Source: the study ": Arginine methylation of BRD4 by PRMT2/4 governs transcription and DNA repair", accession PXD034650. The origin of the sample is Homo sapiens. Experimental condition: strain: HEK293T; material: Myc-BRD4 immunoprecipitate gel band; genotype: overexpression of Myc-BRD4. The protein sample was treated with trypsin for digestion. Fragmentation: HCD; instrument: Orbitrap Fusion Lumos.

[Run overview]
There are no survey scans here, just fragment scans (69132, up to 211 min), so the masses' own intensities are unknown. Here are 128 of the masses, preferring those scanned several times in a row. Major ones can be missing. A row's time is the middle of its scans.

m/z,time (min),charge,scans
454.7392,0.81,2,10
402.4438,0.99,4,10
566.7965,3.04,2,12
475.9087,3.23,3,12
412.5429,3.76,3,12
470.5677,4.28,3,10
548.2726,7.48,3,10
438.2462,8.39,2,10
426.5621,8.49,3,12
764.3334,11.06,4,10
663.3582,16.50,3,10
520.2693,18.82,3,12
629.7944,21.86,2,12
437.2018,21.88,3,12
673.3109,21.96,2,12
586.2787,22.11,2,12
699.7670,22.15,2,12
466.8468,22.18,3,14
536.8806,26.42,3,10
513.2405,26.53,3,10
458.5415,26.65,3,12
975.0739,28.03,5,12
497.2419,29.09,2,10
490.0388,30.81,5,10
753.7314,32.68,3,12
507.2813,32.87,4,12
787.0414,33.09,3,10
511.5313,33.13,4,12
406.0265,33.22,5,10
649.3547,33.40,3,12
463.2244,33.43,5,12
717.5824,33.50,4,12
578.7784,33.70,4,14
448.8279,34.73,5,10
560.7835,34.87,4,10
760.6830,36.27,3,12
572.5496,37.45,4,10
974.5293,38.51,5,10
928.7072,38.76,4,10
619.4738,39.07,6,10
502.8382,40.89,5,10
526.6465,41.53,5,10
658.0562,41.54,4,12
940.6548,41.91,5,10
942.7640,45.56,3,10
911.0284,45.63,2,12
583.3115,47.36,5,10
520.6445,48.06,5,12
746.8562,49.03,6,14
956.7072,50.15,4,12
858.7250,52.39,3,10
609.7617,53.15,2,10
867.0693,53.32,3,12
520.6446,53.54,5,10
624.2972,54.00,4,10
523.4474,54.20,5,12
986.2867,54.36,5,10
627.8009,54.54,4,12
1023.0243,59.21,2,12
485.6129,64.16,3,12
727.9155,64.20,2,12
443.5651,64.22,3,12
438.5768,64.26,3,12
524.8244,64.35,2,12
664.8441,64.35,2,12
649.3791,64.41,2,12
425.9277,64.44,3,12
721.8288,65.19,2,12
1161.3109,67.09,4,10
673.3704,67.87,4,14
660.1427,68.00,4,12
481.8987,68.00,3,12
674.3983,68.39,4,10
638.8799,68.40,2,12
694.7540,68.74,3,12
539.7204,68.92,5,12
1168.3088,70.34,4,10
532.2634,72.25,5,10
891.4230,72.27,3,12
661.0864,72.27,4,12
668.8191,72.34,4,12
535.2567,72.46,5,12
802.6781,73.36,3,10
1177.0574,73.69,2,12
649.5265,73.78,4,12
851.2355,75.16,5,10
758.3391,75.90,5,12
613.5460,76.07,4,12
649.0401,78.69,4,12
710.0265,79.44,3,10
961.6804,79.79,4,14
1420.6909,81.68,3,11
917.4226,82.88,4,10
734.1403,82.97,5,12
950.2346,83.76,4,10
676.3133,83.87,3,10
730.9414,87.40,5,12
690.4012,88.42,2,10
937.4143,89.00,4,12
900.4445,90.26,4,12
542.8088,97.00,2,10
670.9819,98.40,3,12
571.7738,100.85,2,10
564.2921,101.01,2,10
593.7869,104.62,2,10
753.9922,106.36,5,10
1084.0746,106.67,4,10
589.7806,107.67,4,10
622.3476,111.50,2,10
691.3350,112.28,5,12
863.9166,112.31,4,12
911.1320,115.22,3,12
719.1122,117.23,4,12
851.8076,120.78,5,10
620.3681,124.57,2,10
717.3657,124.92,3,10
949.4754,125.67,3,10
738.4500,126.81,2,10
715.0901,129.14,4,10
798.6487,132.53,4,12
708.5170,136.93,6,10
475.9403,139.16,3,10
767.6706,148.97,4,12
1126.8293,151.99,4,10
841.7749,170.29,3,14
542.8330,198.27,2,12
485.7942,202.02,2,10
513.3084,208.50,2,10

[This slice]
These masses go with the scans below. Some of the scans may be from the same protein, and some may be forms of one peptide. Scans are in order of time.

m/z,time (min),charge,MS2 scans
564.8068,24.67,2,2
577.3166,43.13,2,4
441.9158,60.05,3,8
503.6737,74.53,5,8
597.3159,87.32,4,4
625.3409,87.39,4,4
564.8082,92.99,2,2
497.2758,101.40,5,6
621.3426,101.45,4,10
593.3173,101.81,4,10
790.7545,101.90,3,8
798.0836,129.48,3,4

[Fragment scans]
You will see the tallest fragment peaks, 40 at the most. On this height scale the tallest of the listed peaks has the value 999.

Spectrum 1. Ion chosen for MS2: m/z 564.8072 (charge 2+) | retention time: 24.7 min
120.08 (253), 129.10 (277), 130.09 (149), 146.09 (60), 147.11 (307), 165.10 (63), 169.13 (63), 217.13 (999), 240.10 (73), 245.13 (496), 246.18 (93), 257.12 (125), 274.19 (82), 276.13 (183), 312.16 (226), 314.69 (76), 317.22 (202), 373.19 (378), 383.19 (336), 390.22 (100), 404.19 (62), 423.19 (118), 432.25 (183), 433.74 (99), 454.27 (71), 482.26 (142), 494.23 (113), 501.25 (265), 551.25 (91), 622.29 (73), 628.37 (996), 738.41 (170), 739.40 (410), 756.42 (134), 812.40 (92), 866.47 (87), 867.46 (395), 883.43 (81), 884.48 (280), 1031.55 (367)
Proposed peptide: PFQQPVDAVK
Probability: 99%
Explained peaks: 120.08 is imm. F; 129.10 is y1-H2O; 130.09 is y1-NH3; 147.11 is y1; 217.13 is a2; 245.13 is b2; 246.18 is y2; 257.12 is internal QQ; 276.13 is internal FQ; 312.16 is internal PVD; 314.69 is y6²⁺; 317.22 is y3; 373.19 is b3; 383.19 is internal PVDA; 404.19 is internal FQQ; 432.25 is y4; 433.74 is y8-H2O²⁺; 482.26 is internal PVDAV; 501.25 is b4; 628.37 is y6; 739.40 is y7-NH3; 756.42 is y7; 812.40 is b7; 866.47 is y8-H2O; 867.46 is y8-NH3; 883.43 is b8; 884.48 is y8; 1031.55 is y9

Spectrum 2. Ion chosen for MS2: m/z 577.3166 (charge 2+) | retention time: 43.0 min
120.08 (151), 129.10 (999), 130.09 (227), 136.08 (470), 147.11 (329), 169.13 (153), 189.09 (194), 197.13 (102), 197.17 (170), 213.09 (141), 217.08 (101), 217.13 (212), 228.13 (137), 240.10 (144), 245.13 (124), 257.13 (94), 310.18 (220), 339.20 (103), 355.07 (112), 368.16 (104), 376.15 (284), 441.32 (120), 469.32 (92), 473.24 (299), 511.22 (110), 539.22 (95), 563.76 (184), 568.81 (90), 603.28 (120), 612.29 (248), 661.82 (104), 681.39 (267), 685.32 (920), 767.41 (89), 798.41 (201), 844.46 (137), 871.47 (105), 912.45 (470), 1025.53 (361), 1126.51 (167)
Proposed peptide: KLNLPDYYK
Probability: 99%
Explained peaks: 129.10 is y1-H2O; 130.09 is y1-NH3; 136.08 is imm. Y; 147.11 is y1; 213.09 is internal PD; 228.13 is internal LN; 310.18 is y2; 339.20 is b3-NH3; 376.15 is internal PDY; 441.32 is a4; 469.32 is b4; 473.24 is y3; 539.22 is internal PDYY; 568.81 is prec-NH3²⁺; 681.39 is b6; 685.32 is y5; 798.41 is y6; 844.46 is b7; 912.45 is y7; 1025.53 is y8

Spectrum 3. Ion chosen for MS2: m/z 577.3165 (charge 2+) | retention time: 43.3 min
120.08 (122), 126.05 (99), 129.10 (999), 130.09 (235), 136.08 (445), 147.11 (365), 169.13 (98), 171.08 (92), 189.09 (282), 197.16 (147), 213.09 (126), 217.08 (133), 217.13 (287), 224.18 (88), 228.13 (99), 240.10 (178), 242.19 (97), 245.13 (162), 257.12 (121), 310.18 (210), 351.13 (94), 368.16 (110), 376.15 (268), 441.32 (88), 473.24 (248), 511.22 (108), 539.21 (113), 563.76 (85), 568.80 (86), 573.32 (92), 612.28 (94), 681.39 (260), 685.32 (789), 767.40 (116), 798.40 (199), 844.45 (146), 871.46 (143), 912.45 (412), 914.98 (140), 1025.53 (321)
Same precursor as scan 2 and at about the same time. The peaks in common include scan 2's b7, y1, y2, y3, y5, y6, y7 and y8.
Proposed peptide: KLNLPDYYK
Probability: 99%
Explained peaks: 129.10 is y1-H2O; 130.09 is y1-NH3; 136.08 is imm. Y; 147.11 is y1; 213.09 is internal PD; 224.18 is b2-H2O; 228.13 is internal LN; 242.19 is b2; 310.18 is y2; 376.15 is internal PDY; 473.24 is y3; 539.21 is internal PDYY; 568.80 is prec-NH3²⁺; 681.39 is b6; 685.32 is y5; 798.40 is y6; 844.45 is b7; 912.45 is y7; 1025.53 is y8

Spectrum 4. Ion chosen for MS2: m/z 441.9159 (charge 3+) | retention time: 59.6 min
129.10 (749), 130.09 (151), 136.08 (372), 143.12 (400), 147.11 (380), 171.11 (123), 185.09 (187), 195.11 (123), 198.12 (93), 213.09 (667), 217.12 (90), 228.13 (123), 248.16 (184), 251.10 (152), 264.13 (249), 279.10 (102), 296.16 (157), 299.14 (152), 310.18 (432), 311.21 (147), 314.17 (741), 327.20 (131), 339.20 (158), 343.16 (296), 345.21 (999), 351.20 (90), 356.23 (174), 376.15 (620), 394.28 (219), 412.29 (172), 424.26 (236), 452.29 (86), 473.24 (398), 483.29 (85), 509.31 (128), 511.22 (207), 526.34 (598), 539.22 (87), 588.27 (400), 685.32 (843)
Relative to scan 2, this peptide measures about 170.11 Da heavier. Shared peaks include that scan's y1, y2, y3 and y5.
Proposed peptide: AVKLNLPDYYK
Probability: 99%
Explained peaks: 129.10 is y1-H2O; 130.09 is y1-NH3; 136.08 is imm. Y; 143.12 is a2; 147.11 is y1; 171.11 is b2; 185.09 is internal PD-CO; 213.09 is internal PD; 228.13 is internal LN; 251.10 is internal DY-CO; 279.10 is internal DY; 310.18 is y2; 311.21 is b6-H2O²⁺; 343.16 is y5²⁺; 356.23 is internal KLN; 376.15 is internal PDY; 394.28 is b4-H2O; 412.29 is b4; 473.24 is y3; 509.31 is b5-NH3; 526.34 is b5; 539.22 is internal PDYY; 588.27 is y4; 685.32 is y5

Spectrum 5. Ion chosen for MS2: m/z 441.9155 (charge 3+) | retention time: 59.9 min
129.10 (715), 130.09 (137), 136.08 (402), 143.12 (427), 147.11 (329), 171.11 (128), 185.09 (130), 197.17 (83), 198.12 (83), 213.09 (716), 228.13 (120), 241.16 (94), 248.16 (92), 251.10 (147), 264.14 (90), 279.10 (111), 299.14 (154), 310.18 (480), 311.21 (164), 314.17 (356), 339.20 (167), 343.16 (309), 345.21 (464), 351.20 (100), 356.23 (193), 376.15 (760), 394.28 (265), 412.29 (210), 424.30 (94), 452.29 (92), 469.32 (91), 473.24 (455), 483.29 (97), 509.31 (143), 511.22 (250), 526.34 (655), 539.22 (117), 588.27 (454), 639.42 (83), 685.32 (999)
The same precursor as scan 4 and at about the same time. The peaks in common include scan 4's b4, b5, y1, y2, y3, y4, y5 and y5²⁺.
Proposed peptide: AVKLNLPDYYK
Probability: 99%
Explained peaks: 129.10 is y1-H2O; 130.09 is y1-NH3; 136.08 is imm. Y; 143.12 is a2; 147.11 is y1; 171.11 is b2; 185.09 is internal PD-CO; 213.09 is internal PD; 228.13 is internal LN; 251.10 is internal DY-CO; 279.10 is internal DY; 310.18 is y2; 311.21 is b6-H2O²⁺; 343.16 is y5²⁺; 356.23 is internal KLN; 376.15 is internal PDY; 394.28 is b4-H2O; 412.29 is b4; 469.32 is internal KLNL; 473.24 is y3; 509.31 is b5-NH3; 526.34 is b5; 539.22 is internal PDYY; 588.27 is y4; 639.42 is b6; 685.32 is y5

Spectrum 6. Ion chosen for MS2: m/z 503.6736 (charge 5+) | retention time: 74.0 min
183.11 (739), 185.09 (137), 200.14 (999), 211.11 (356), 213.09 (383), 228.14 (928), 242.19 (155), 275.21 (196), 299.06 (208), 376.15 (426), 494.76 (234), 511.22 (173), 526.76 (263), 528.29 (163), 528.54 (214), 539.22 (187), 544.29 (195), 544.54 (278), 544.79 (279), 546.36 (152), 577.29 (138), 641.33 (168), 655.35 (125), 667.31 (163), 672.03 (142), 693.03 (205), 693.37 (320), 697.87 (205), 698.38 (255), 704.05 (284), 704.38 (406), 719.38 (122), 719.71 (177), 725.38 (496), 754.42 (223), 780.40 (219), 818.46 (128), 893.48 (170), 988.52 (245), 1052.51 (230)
Proposed peptide: LNLPDYYKIIKTPM(ox)DM(ox)GTIKK
Probability: 99%
Explained peaks: 185.09 is internal PD-CO; 200.14 is a2; 211.11 is b2-NH3; 213.09 is internal PD; 228.14 is b2; 242.19 is internal KI; 275.21 is y2; 376.15 is internal PDY; 494.76 is y9-CH4SO²⁺; 526.76 is y9²⁺; 539.22 is internal PDYY; 546.36 is y5; 577.29 is y10²⁺; 641.33 is y11²⁺; 667.31 is internal PDYYK; 693.03 is y17³⁺; 697.87 is y12²⁺; 698.38 is y12²⁺ 13C; 725.38 is y18³⁺; 754.42 is y13²⁺; 780.40 is internal PDYYKI; 818.46 is y14²⁺; 988.52 is y9-CH4SO; 1052.51 is y9

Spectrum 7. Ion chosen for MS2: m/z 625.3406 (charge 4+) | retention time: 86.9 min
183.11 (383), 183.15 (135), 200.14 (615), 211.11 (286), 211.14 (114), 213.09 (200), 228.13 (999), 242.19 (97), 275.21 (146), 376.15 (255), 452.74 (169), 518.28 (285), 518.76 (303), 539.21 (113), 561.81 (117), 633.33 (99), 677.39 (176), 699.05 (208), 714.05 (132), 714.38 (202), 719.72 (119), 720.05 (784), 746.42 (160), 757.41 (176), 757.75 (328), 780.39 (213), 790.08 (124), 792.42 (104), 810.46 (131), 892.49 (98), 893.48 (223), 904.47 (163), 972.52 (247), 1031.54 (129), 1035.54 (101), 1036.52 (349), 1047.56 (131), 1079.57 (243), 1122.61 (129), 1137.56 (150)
Relative to scan 6, the neutral mass is about 16.00 Da lighter. The peaks in common include that scan's b2 and y2. Moved by the same mass, divided by the ion's charge: that scan's y9 to 1036.52, y9²⁺ to 518.76, y11²⁺ to 633.33, y13²⁺ to 746.42, y14²⁺ to 810.46.
Proposed peptide: LNLPDYYKIIKTPM(ox)DMGTIKK
Probability: 95%
Explained peaks: 183.15 is internal LP-CO; 200.14 is a2; 211.11 is b2-NH3; 211.14 is internal LP; 213.09 is internal PD; 228.13 is b2; 242.19 is internal KI; 275.21 is y2; 376.15 is internal PDY; 518.76 is y9²⁺; 539.21 is internal PDYY; 633.33 is y11²⁺; 720.05 is y18³⁺; 746.42 is y13²⁺; 757.75 is y19³⁺; 780.39 is internal PDYYKI; 810.46 is y14²⁺; 972.52 is y9-CH4SO; 1036.52 is y9; 1079.57 is y18²⁺; 1137.56 is y10

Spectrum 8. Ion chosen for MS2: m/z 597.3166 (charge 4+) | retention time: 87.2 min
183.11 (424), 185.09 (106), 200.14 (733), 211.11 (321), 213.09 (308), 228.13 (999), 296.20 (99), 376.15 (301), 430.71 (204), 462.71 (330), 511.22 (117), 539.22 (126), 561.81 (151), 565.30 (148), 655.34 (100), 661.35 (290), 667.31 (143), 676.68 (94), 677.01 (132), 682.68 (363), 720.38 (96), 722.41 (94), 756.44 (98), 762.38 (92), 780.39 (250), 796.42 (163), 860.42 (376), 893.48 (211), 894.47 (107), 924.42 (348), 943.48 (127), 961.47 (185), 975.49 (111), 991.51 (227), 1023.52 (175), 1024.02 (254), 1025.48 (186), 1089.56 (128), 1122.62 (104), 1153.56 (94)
Compared with scan 7, this peptide measures about 112.10 Da lighter. The peaks in common include scan 7's b2. Shifted by that mass, divided by the ion's charge: that scan's y9 to 924.42 (y8 here), y9²⁺ to 462.71 (y8²⁺ here), y18²⁺ to 1023.52 (y17²⁺ here), y18³⁺ to 682.68 (y17³⁺ here), y19³⁺ to 720.38 (y18³⁺ here).
Proposed peptide: LNLPDYYKIIKTPM(ox)DM(ox)GTIK
Probability: 90%
Explained peaks: 185.09 is internal PD-CO; 200.14 is a2; 211.11 is b2-NH3; 213.09 is internal PD; 228.13 is b2; 376.15 is internal PDY; 430.71 is y8-CH4SO²⁺; 462.71 is y8²⁺; 539.22 is internal PDYY; 565.30 is y5; 667.31 is internal PDYYK; 682.68 is y17³⁺; 720.38 is y18³⁺; 780.39 is internal PDYYKI; 860.42 is y8-CH4SO; 924.42 is y8; 961.47 is y9-CH4SO; 991.51 is y17-CH4SO²⁺; 1023.52 is y17²⁺; 1024.02 is y17²⁺ 13C; 1089.56 is y10-CH4SO; 1153.56 is y10

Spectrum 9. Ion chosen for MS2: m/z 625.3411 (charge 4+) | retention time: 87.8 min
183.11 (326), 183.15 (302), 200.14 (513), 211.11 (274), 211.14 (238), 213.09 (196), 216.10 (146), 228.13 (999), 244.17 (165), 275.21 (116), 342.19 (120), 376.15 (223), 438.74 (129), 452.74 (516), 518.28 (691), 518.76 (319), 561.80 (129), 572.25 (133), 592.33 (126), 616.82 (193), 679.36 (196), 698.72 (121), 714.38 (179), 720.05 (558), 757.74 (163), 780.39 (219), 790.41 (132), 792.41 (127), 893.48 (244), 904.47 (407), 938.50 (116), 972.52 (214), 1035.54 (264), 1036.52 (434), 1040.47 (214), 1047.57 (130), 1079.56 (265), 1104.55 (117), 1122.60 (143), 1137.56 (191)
Same precursor as scan 7. A modification may sit on another residue here, which would move the fragments between the two sites. The peaks in common include that scan's b2, y2, y9, y9²⁺, y10, y18²⁺, y18³⁺ and y19³⁺.
Proposed peptide: LNLPDYYKIIKTPMDM(ox)GTIKK
Probability: 70%
Alternative assignments: LNLPDYYKIIKTPM(ox)DMGTIKK (15%)
Explained peaks, taking the likeliest candidate: 200.14 is a2; 211.11 is b2-NH3; 228.13 is b2; 275.21 is y2; 376.15 is internal PDY; 518.76 is y9²⁺; 720.05 is y18³⁺; 757.74 is y19³⁺; 780.39 is internal PDYYKI; 790.41 is y7-H2O; 972.52 is y9-CH4SO; 1036.52 is y9; 1047.57 is y18-CH4SO²⁺; 1079.56 is y18²⁺; 1137.56 is y10

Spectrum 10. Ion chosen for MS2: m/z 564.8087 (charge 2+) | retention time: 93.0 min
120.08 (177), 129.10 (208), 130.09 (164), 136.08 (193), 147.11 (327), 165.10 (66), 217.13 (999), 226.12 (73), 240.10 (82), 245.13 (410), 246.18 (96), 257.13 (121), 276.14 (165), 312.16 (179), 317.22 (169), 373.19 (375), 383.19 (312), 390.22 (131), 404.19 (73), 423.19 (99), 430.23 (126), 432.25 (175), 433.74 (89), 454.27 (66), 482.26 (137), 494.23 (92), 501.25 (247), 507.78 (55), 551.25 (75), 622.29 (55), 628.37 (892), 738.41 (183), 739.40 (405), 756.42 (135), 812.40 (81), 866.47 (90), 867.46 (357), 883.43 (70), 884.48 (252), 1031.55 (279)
The same precursor as scan 1, but 68 min later. Recurring here: that scan's y1, y2, y3, y4, y6, y7, y8 and y9.
Proposed peptide: PFQQPVDAVK
Probability: 99%
Explained peaks: 120.08 is imm. F; 129.10 is y1-H2O; 130.09 is y1-NH3; 147.11 is y1; 217.13 is a2; 226.12 is internal QP; 245.13 is b2; 246.18 is y2; 257.13 is internal QQ; 276.14 is internal FQ; 312.16 is internal PVD; 317.22 is y3; 373.19 is b3; 383.19 is internal PVDA; 404.19 is internal FQQ; 432.25 is y4; 433.74 is y8-H2O²⁺; 482.26 is internal PVDAV; 501.25 is b4; 628.37 is y6; 738.41 is y7-H2O; 739.40 is y7-NH3; 756.42 is y7; 812.40 is b7; 866.47 is y8-H2O; 867.46 is y8-NH3; 883.43 is b8; 884.48 is y8; 1031.55 is y9

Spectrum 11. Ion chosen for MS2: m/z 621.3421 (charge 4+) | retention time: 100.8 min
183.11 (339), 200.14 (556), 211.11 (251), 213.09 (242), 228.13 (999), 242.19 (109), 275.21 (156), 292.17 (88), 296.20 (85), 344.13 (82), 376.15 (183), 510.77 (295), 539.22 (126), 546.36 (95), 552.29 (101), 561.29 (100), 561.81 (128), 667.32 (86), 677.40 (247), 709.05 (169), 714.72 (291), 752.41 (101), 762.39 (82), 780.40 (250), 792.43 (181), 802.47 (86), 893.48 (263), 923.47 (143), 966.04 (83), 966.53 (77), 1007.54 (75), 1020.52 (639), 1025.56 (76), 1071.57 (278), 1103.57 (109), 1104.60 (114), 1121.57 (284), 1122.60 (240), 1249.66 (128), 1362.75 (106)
Against scan 7, this peptide measures about 15.99 Da lighter. Shared peaks include that scan's b2 and y2. Shifted by that mass, divided by the ion's charge: that scan's y9 to 1020.52, y9²⁺ to 510.77, y10 to 1121.57, y14²⁺ to 802.47, y18²⁺ to 1071.57.
Proposed peptide: LNLPDYYKIIKTPMDMGTIKK
Probability: 99%
Explained peaks: 200.14 is a2; 211.11 is b2-NH3; 213.09 is internal PD; 228.13 is b2; 242.19 is internal KI; 275.21 is y2; 292.17 is internal YK; 344.13 is internal PMD; 376.15 is internal PDY; 510.77 is y9²⁺; 539.22 is internal PDYY; 546.36 is y5; 561.29 is y10²⁺; 677.40 is y6; 714.72 is y18³⁺; 752.41 is y19³⁺; 780.40 is internal PDYYKI; 792.43 is y7; 802.47 is y14²⁺; 923.47 is y8; 1020.52 is y9; 1071.57 is y18²⁺; 1103.57 is b9-NH3; 1121.57 is y10; 1249.66 is y11; 1362.75 is y12

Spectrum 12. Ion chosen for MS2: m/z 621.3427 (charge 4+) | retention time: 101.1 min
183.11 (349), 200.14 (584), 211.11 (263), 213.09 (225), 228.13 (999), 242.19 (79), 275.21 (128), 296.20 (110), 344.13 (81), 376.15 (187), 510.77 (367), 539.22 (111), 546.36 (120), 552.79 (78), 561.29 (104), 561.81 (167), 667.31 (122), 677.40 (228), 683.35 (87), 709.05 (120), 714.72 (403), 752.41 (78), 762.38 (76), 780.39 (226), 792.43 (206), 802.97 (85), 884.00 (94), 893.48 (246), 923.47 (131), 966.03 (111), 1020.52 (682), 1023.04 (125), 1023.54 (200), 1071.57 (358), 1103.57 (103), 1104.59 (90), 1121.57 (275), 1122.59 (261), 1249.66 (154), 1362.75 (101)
Same precursor as scan 11 and at about the same time. Shared peaks include that scan's y9²⁺, y10, y10²⁺, y11, y12, y18²⁺, y18³⁺ and y19³⁺.
Proposed peptide: LNLPDYYKIIKTPMDMGTIKK
Probability: 99%
Explained peaks: 200.14 is a2; 211.11 is b2-NH3; 213.09 is internal PD; 228.13 is b2; 242.19 is internal KI; 275.21 is y2; 344.13 is internal PMD; 376.15 is internal PDY; 510.77 is y9²⁺; 539.22 is internal PDYY; 546.36 is y5; 561.29 is y10²⁺; 667.31 is internal PDYYK; 677.40 is y6; 714.72 is y18³⁺; 752.41 is y19³⁺; 780.39 is internal PDYYKI; 792.43 is y7; 884.00 is y15²⁺; 923.47 is y8; 1020.52 is y9; 1023.04 is y17²⁺; 1023.54 is y17²⁺ 13C; 1071.57 is y18²⁺; 1121.57 is y10; 1249.66 is y11; 1362.75 is y12

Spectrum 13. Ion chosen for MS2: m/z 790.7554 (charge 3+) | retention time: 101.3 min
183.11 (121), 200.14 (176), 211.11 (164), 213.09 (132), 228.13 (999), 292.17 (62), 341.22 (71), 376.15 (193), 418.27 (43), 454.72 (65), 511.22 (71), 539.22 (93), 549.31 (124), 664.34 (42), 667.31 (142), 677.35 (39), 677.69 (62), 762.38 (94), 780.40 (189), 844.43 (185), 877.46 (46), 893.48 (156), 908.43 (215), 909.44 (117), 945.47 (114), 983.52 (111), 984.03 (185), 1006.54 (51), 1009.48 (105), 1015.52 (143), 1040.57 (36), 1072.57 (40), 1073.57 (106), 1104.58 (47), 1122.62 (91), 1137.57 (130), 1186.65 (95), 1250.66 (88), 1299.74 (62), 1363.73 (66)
Compared with scan 8, this peptide measures about 15.99 Da lighter. Shared peaks include that scan's b2. Moved by the same mass, divided by the ion's charge: scan 8's y5 to 549.31, y8 to 908.43, y8²⁺ to 454.72, y10 to 1137.57, y17²⁺ to 1015.52.
Proposed peptide: LNLPDYYKIIKTPM(ox)DMGTIK
Probability: 99%
Explained peaks: 200.14 is a2; 211.11 is b2-NH3; 213.09 is internal PD; 228.13 is b2; 292.17 is internal YK; 341.22 is b3; 376.15 is internal PDY; 418.27 is y4; 454.72 is y8²⁺; 539.22 is internal PDYY; 549.31 is y5; 664.34 is y6; 667.31 is internal PDYYK; 677.35 is y17³⁺; 677.69 is y17³⁺ 13C; 780.40 is internal PDYYKI; 844.43 is y8-CH4SO; 908.43 is y8; 945.47 is y9-CH4SO; 983.52 is y17-CH4SO²⁺; 984.03 is y17-CH4SO²⁺ 13C; 1009.48 is y9; 1015.52 is y17²⁺; 1073.57 is y10-CH4SO; 1137.57 is y10; 1186.65 is y11-CH4SO; 1250.66 is y11; 1299.74 is y12-CH4SO; 1363.73 is y12

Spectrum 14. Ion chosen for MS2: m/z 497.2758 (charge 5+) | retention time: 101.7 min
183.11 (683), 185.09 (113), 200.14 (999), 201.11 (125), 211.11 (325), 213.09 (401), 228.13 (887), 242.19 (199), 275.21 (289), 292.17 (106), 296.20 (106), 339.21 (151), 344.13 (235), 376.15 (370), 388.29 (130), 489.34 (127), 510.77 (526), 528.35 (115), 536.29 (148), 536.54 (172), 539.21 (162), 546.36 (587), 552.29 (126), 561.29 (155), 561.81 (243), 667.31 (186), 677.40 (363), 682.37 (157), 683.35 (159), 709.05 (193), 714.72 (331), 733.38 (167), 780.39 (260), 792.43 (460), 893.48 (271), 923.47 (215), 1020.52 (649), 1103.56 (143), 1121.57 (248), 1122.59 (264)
The same neutral mass as scan 12, in a different charge state. The peaks in common include scan 12's y6, y7, y8, y9, y9²⁺, y10, y10²⁺ and y18³⁺.
Proposed peptide: LNLPDYYKIIKTPMDMGTIKK
Probability: 99%
Explained peaks: 185.09 is internal PD-CO; 200.14 is a2; 211.11 is b2-NH3; 213.09 is internal PD; 228.13 is b2; 242.19 is internal KI; 275.21 is y2; 292.17 is internal YK; 339.21 is y6²⁺; 344.13 is internal PMD; 376.15 is internal PDY; 388.29 is y3; 489.34 is y4; 510.77 is y9²⁺; 528.35 is y5-H2O; 539.21 is internal PDYY; 546.36 is y5; 561.29 is y10²⁺; 667.31 is internal PDYYK; 677.40 is y6; 682.37 is y17³⁺; 714.72 is y18³⁺; 780.39 is internal PDYYKI; 792.43 is y7; 923.47 is y8; 1020.52 is y9; 1121.57 is y10

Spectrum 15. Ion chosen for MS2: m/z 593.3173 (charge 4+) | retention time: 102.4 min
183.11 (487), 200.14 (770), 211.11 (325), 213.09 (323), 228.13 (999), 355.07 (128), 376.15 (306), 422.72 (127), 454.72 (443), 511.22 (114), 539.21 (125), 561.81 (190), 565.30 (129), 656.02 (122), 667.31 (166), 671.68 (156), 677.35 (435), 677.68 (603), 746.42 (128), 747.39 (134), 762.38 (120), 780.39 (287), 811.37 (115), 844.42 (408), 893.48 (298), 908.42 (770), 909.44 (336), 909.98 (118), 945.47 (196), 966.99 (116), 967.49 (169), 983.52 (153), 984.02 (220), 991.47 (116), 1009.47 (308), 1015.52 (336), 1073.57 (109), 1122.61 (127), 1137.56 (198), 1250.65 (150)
The same neutral mass as scan 13, in a different charge state. A modification may sit on another residue here, which would move the fragments between the two sites. Shared peaks include that scan's b2, y8, y8²⁺, y9, y10, y11, y17²⁺ and y17³⁺.
Proposed peptide: LNLPDYYKIIKTPMDM(ox)GTIK
Probability: 98%
Explained peaks: 200.14 is a2; 211.11 is b2-NH3; 213.09 is internal PD; 228.13 is b2; 376.15 is internal PDY; 422.72 is y8-CH4SO²⁺; 454.72 is y8²⁺; 539.21 is internal PDYY; 565.30 is y5; 667.31 is internal PDYYK; 677.35 is y17³⁺; 677.68 is y17³⁺ 13C; 746.42 is y13²⁺; 780.39 is internal PDYYKI; 811.37 is y7; 844.42 is y8-CH4SO; 908.42 is y8; 945.47 is y9-CH4SO; 966.99 is y16²⁺; 967.49 is y16²⁺ 13C; 983.52 is y17-CH4SO²⁺; 984.02 is y17-CH4SO²⁺ 13C; 991.47 is y9-H2O; 1009.47 is y9; 1015.52 is y17²⁺; 1073.57 is y10-CH4SO; 1137.56 is y10; 1250.65 is y11

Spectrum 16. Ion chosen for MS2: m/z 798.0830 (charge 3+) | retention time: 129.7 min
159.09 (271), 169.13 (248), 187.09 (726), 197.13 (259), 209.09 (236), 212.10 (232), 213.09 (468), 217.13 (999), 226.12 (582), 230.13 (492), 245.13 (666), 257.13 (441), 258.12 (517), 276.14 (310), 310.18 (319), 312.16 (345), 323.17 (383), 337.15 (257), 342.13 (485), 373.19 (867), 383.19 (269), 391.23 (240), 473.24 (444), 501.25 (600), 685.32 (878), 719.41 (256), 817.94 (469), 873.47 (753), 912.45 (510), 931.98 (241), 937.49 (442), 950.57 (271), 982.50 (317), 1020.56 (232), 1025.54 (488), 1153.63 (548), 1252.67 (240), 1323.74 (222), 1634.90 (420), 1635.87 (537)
Relative to scan 4, the neutral mass is about 1068.50 Da heavier. The peaks in common include scan 4's y2, y3 and y5.
Proposed peptide: AWPFQQPVDAVKLNLPDYYK
Probability: 99%
Explained peaks: 159.09 is imm. W; 213.09 is internal PD; 217.13 is internal PF-CO; 226.12 is internal QP; 230.13 is a2; 245.13 is internal PF; 257.13 is internal QQ; 258.12 is b2; 276.14 is internal FQ; 310.18 is y2; 312.16 is internal PVD; 373.19 is internal PFQ; 383.19 is internal PVDA; 473.24 is y3; 501.25 is internal PFQQ; 685.32 is y5; 817.94 is y14²⁺; 873.47 is y15-NH3²⁺; 912.45 is y7; 937.49 is y16-NH3²⁺; 1025.54 is y8; 1153.63 is y9; 1323.74 is y11; 1634.90 is y14

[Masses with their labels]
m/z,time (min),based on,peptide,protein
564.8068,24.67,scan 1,PFQQPVDAVK,BRD4
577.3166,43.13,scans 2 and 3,KLNLPDYYK,BRD4
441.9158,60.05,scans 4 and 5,AVKLNLPDYYK,BRD4
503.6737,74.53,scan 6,LNLPDYYKIIKTPM(ox)DM(ox)GTIKK,BRD4
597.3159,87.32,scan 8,LNLPDYYKIIKTPM(ox)DM(ox)GTIK,BRD4
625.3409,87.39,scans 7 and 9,LNLPDYYKIIKTPM(ox)DMGTIKK,BRD4
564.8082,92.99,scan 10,PFQQPVDAVK,BRD4
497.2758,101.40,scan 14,LNLPDYYKIIKTPMDMGTIKK,BRD4
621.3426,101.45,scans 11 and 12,LNLPDYYKIIKTPMDMGTIKK,BRD4
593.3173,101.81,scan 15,LNLPDYYKIIKTPMDM(ox)GTIK,BRD4
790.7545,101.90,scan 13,LNLPDYYKIIKTPM(ox)DMGTIK,BRD4
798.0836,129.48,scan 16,AWPFQQPVDAVKLNLPDYYK,BRD4

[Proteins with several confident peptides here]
- Scans 1, 2, 3, 4, 5, 6, 7, 8, 9, 10, 11, 12, 13, 14, 15 and 16: 6 peptides of Bromodomain-containing protein 4 (BRD4, O60885). These scans cover residues 80-112 of its 1362 residues.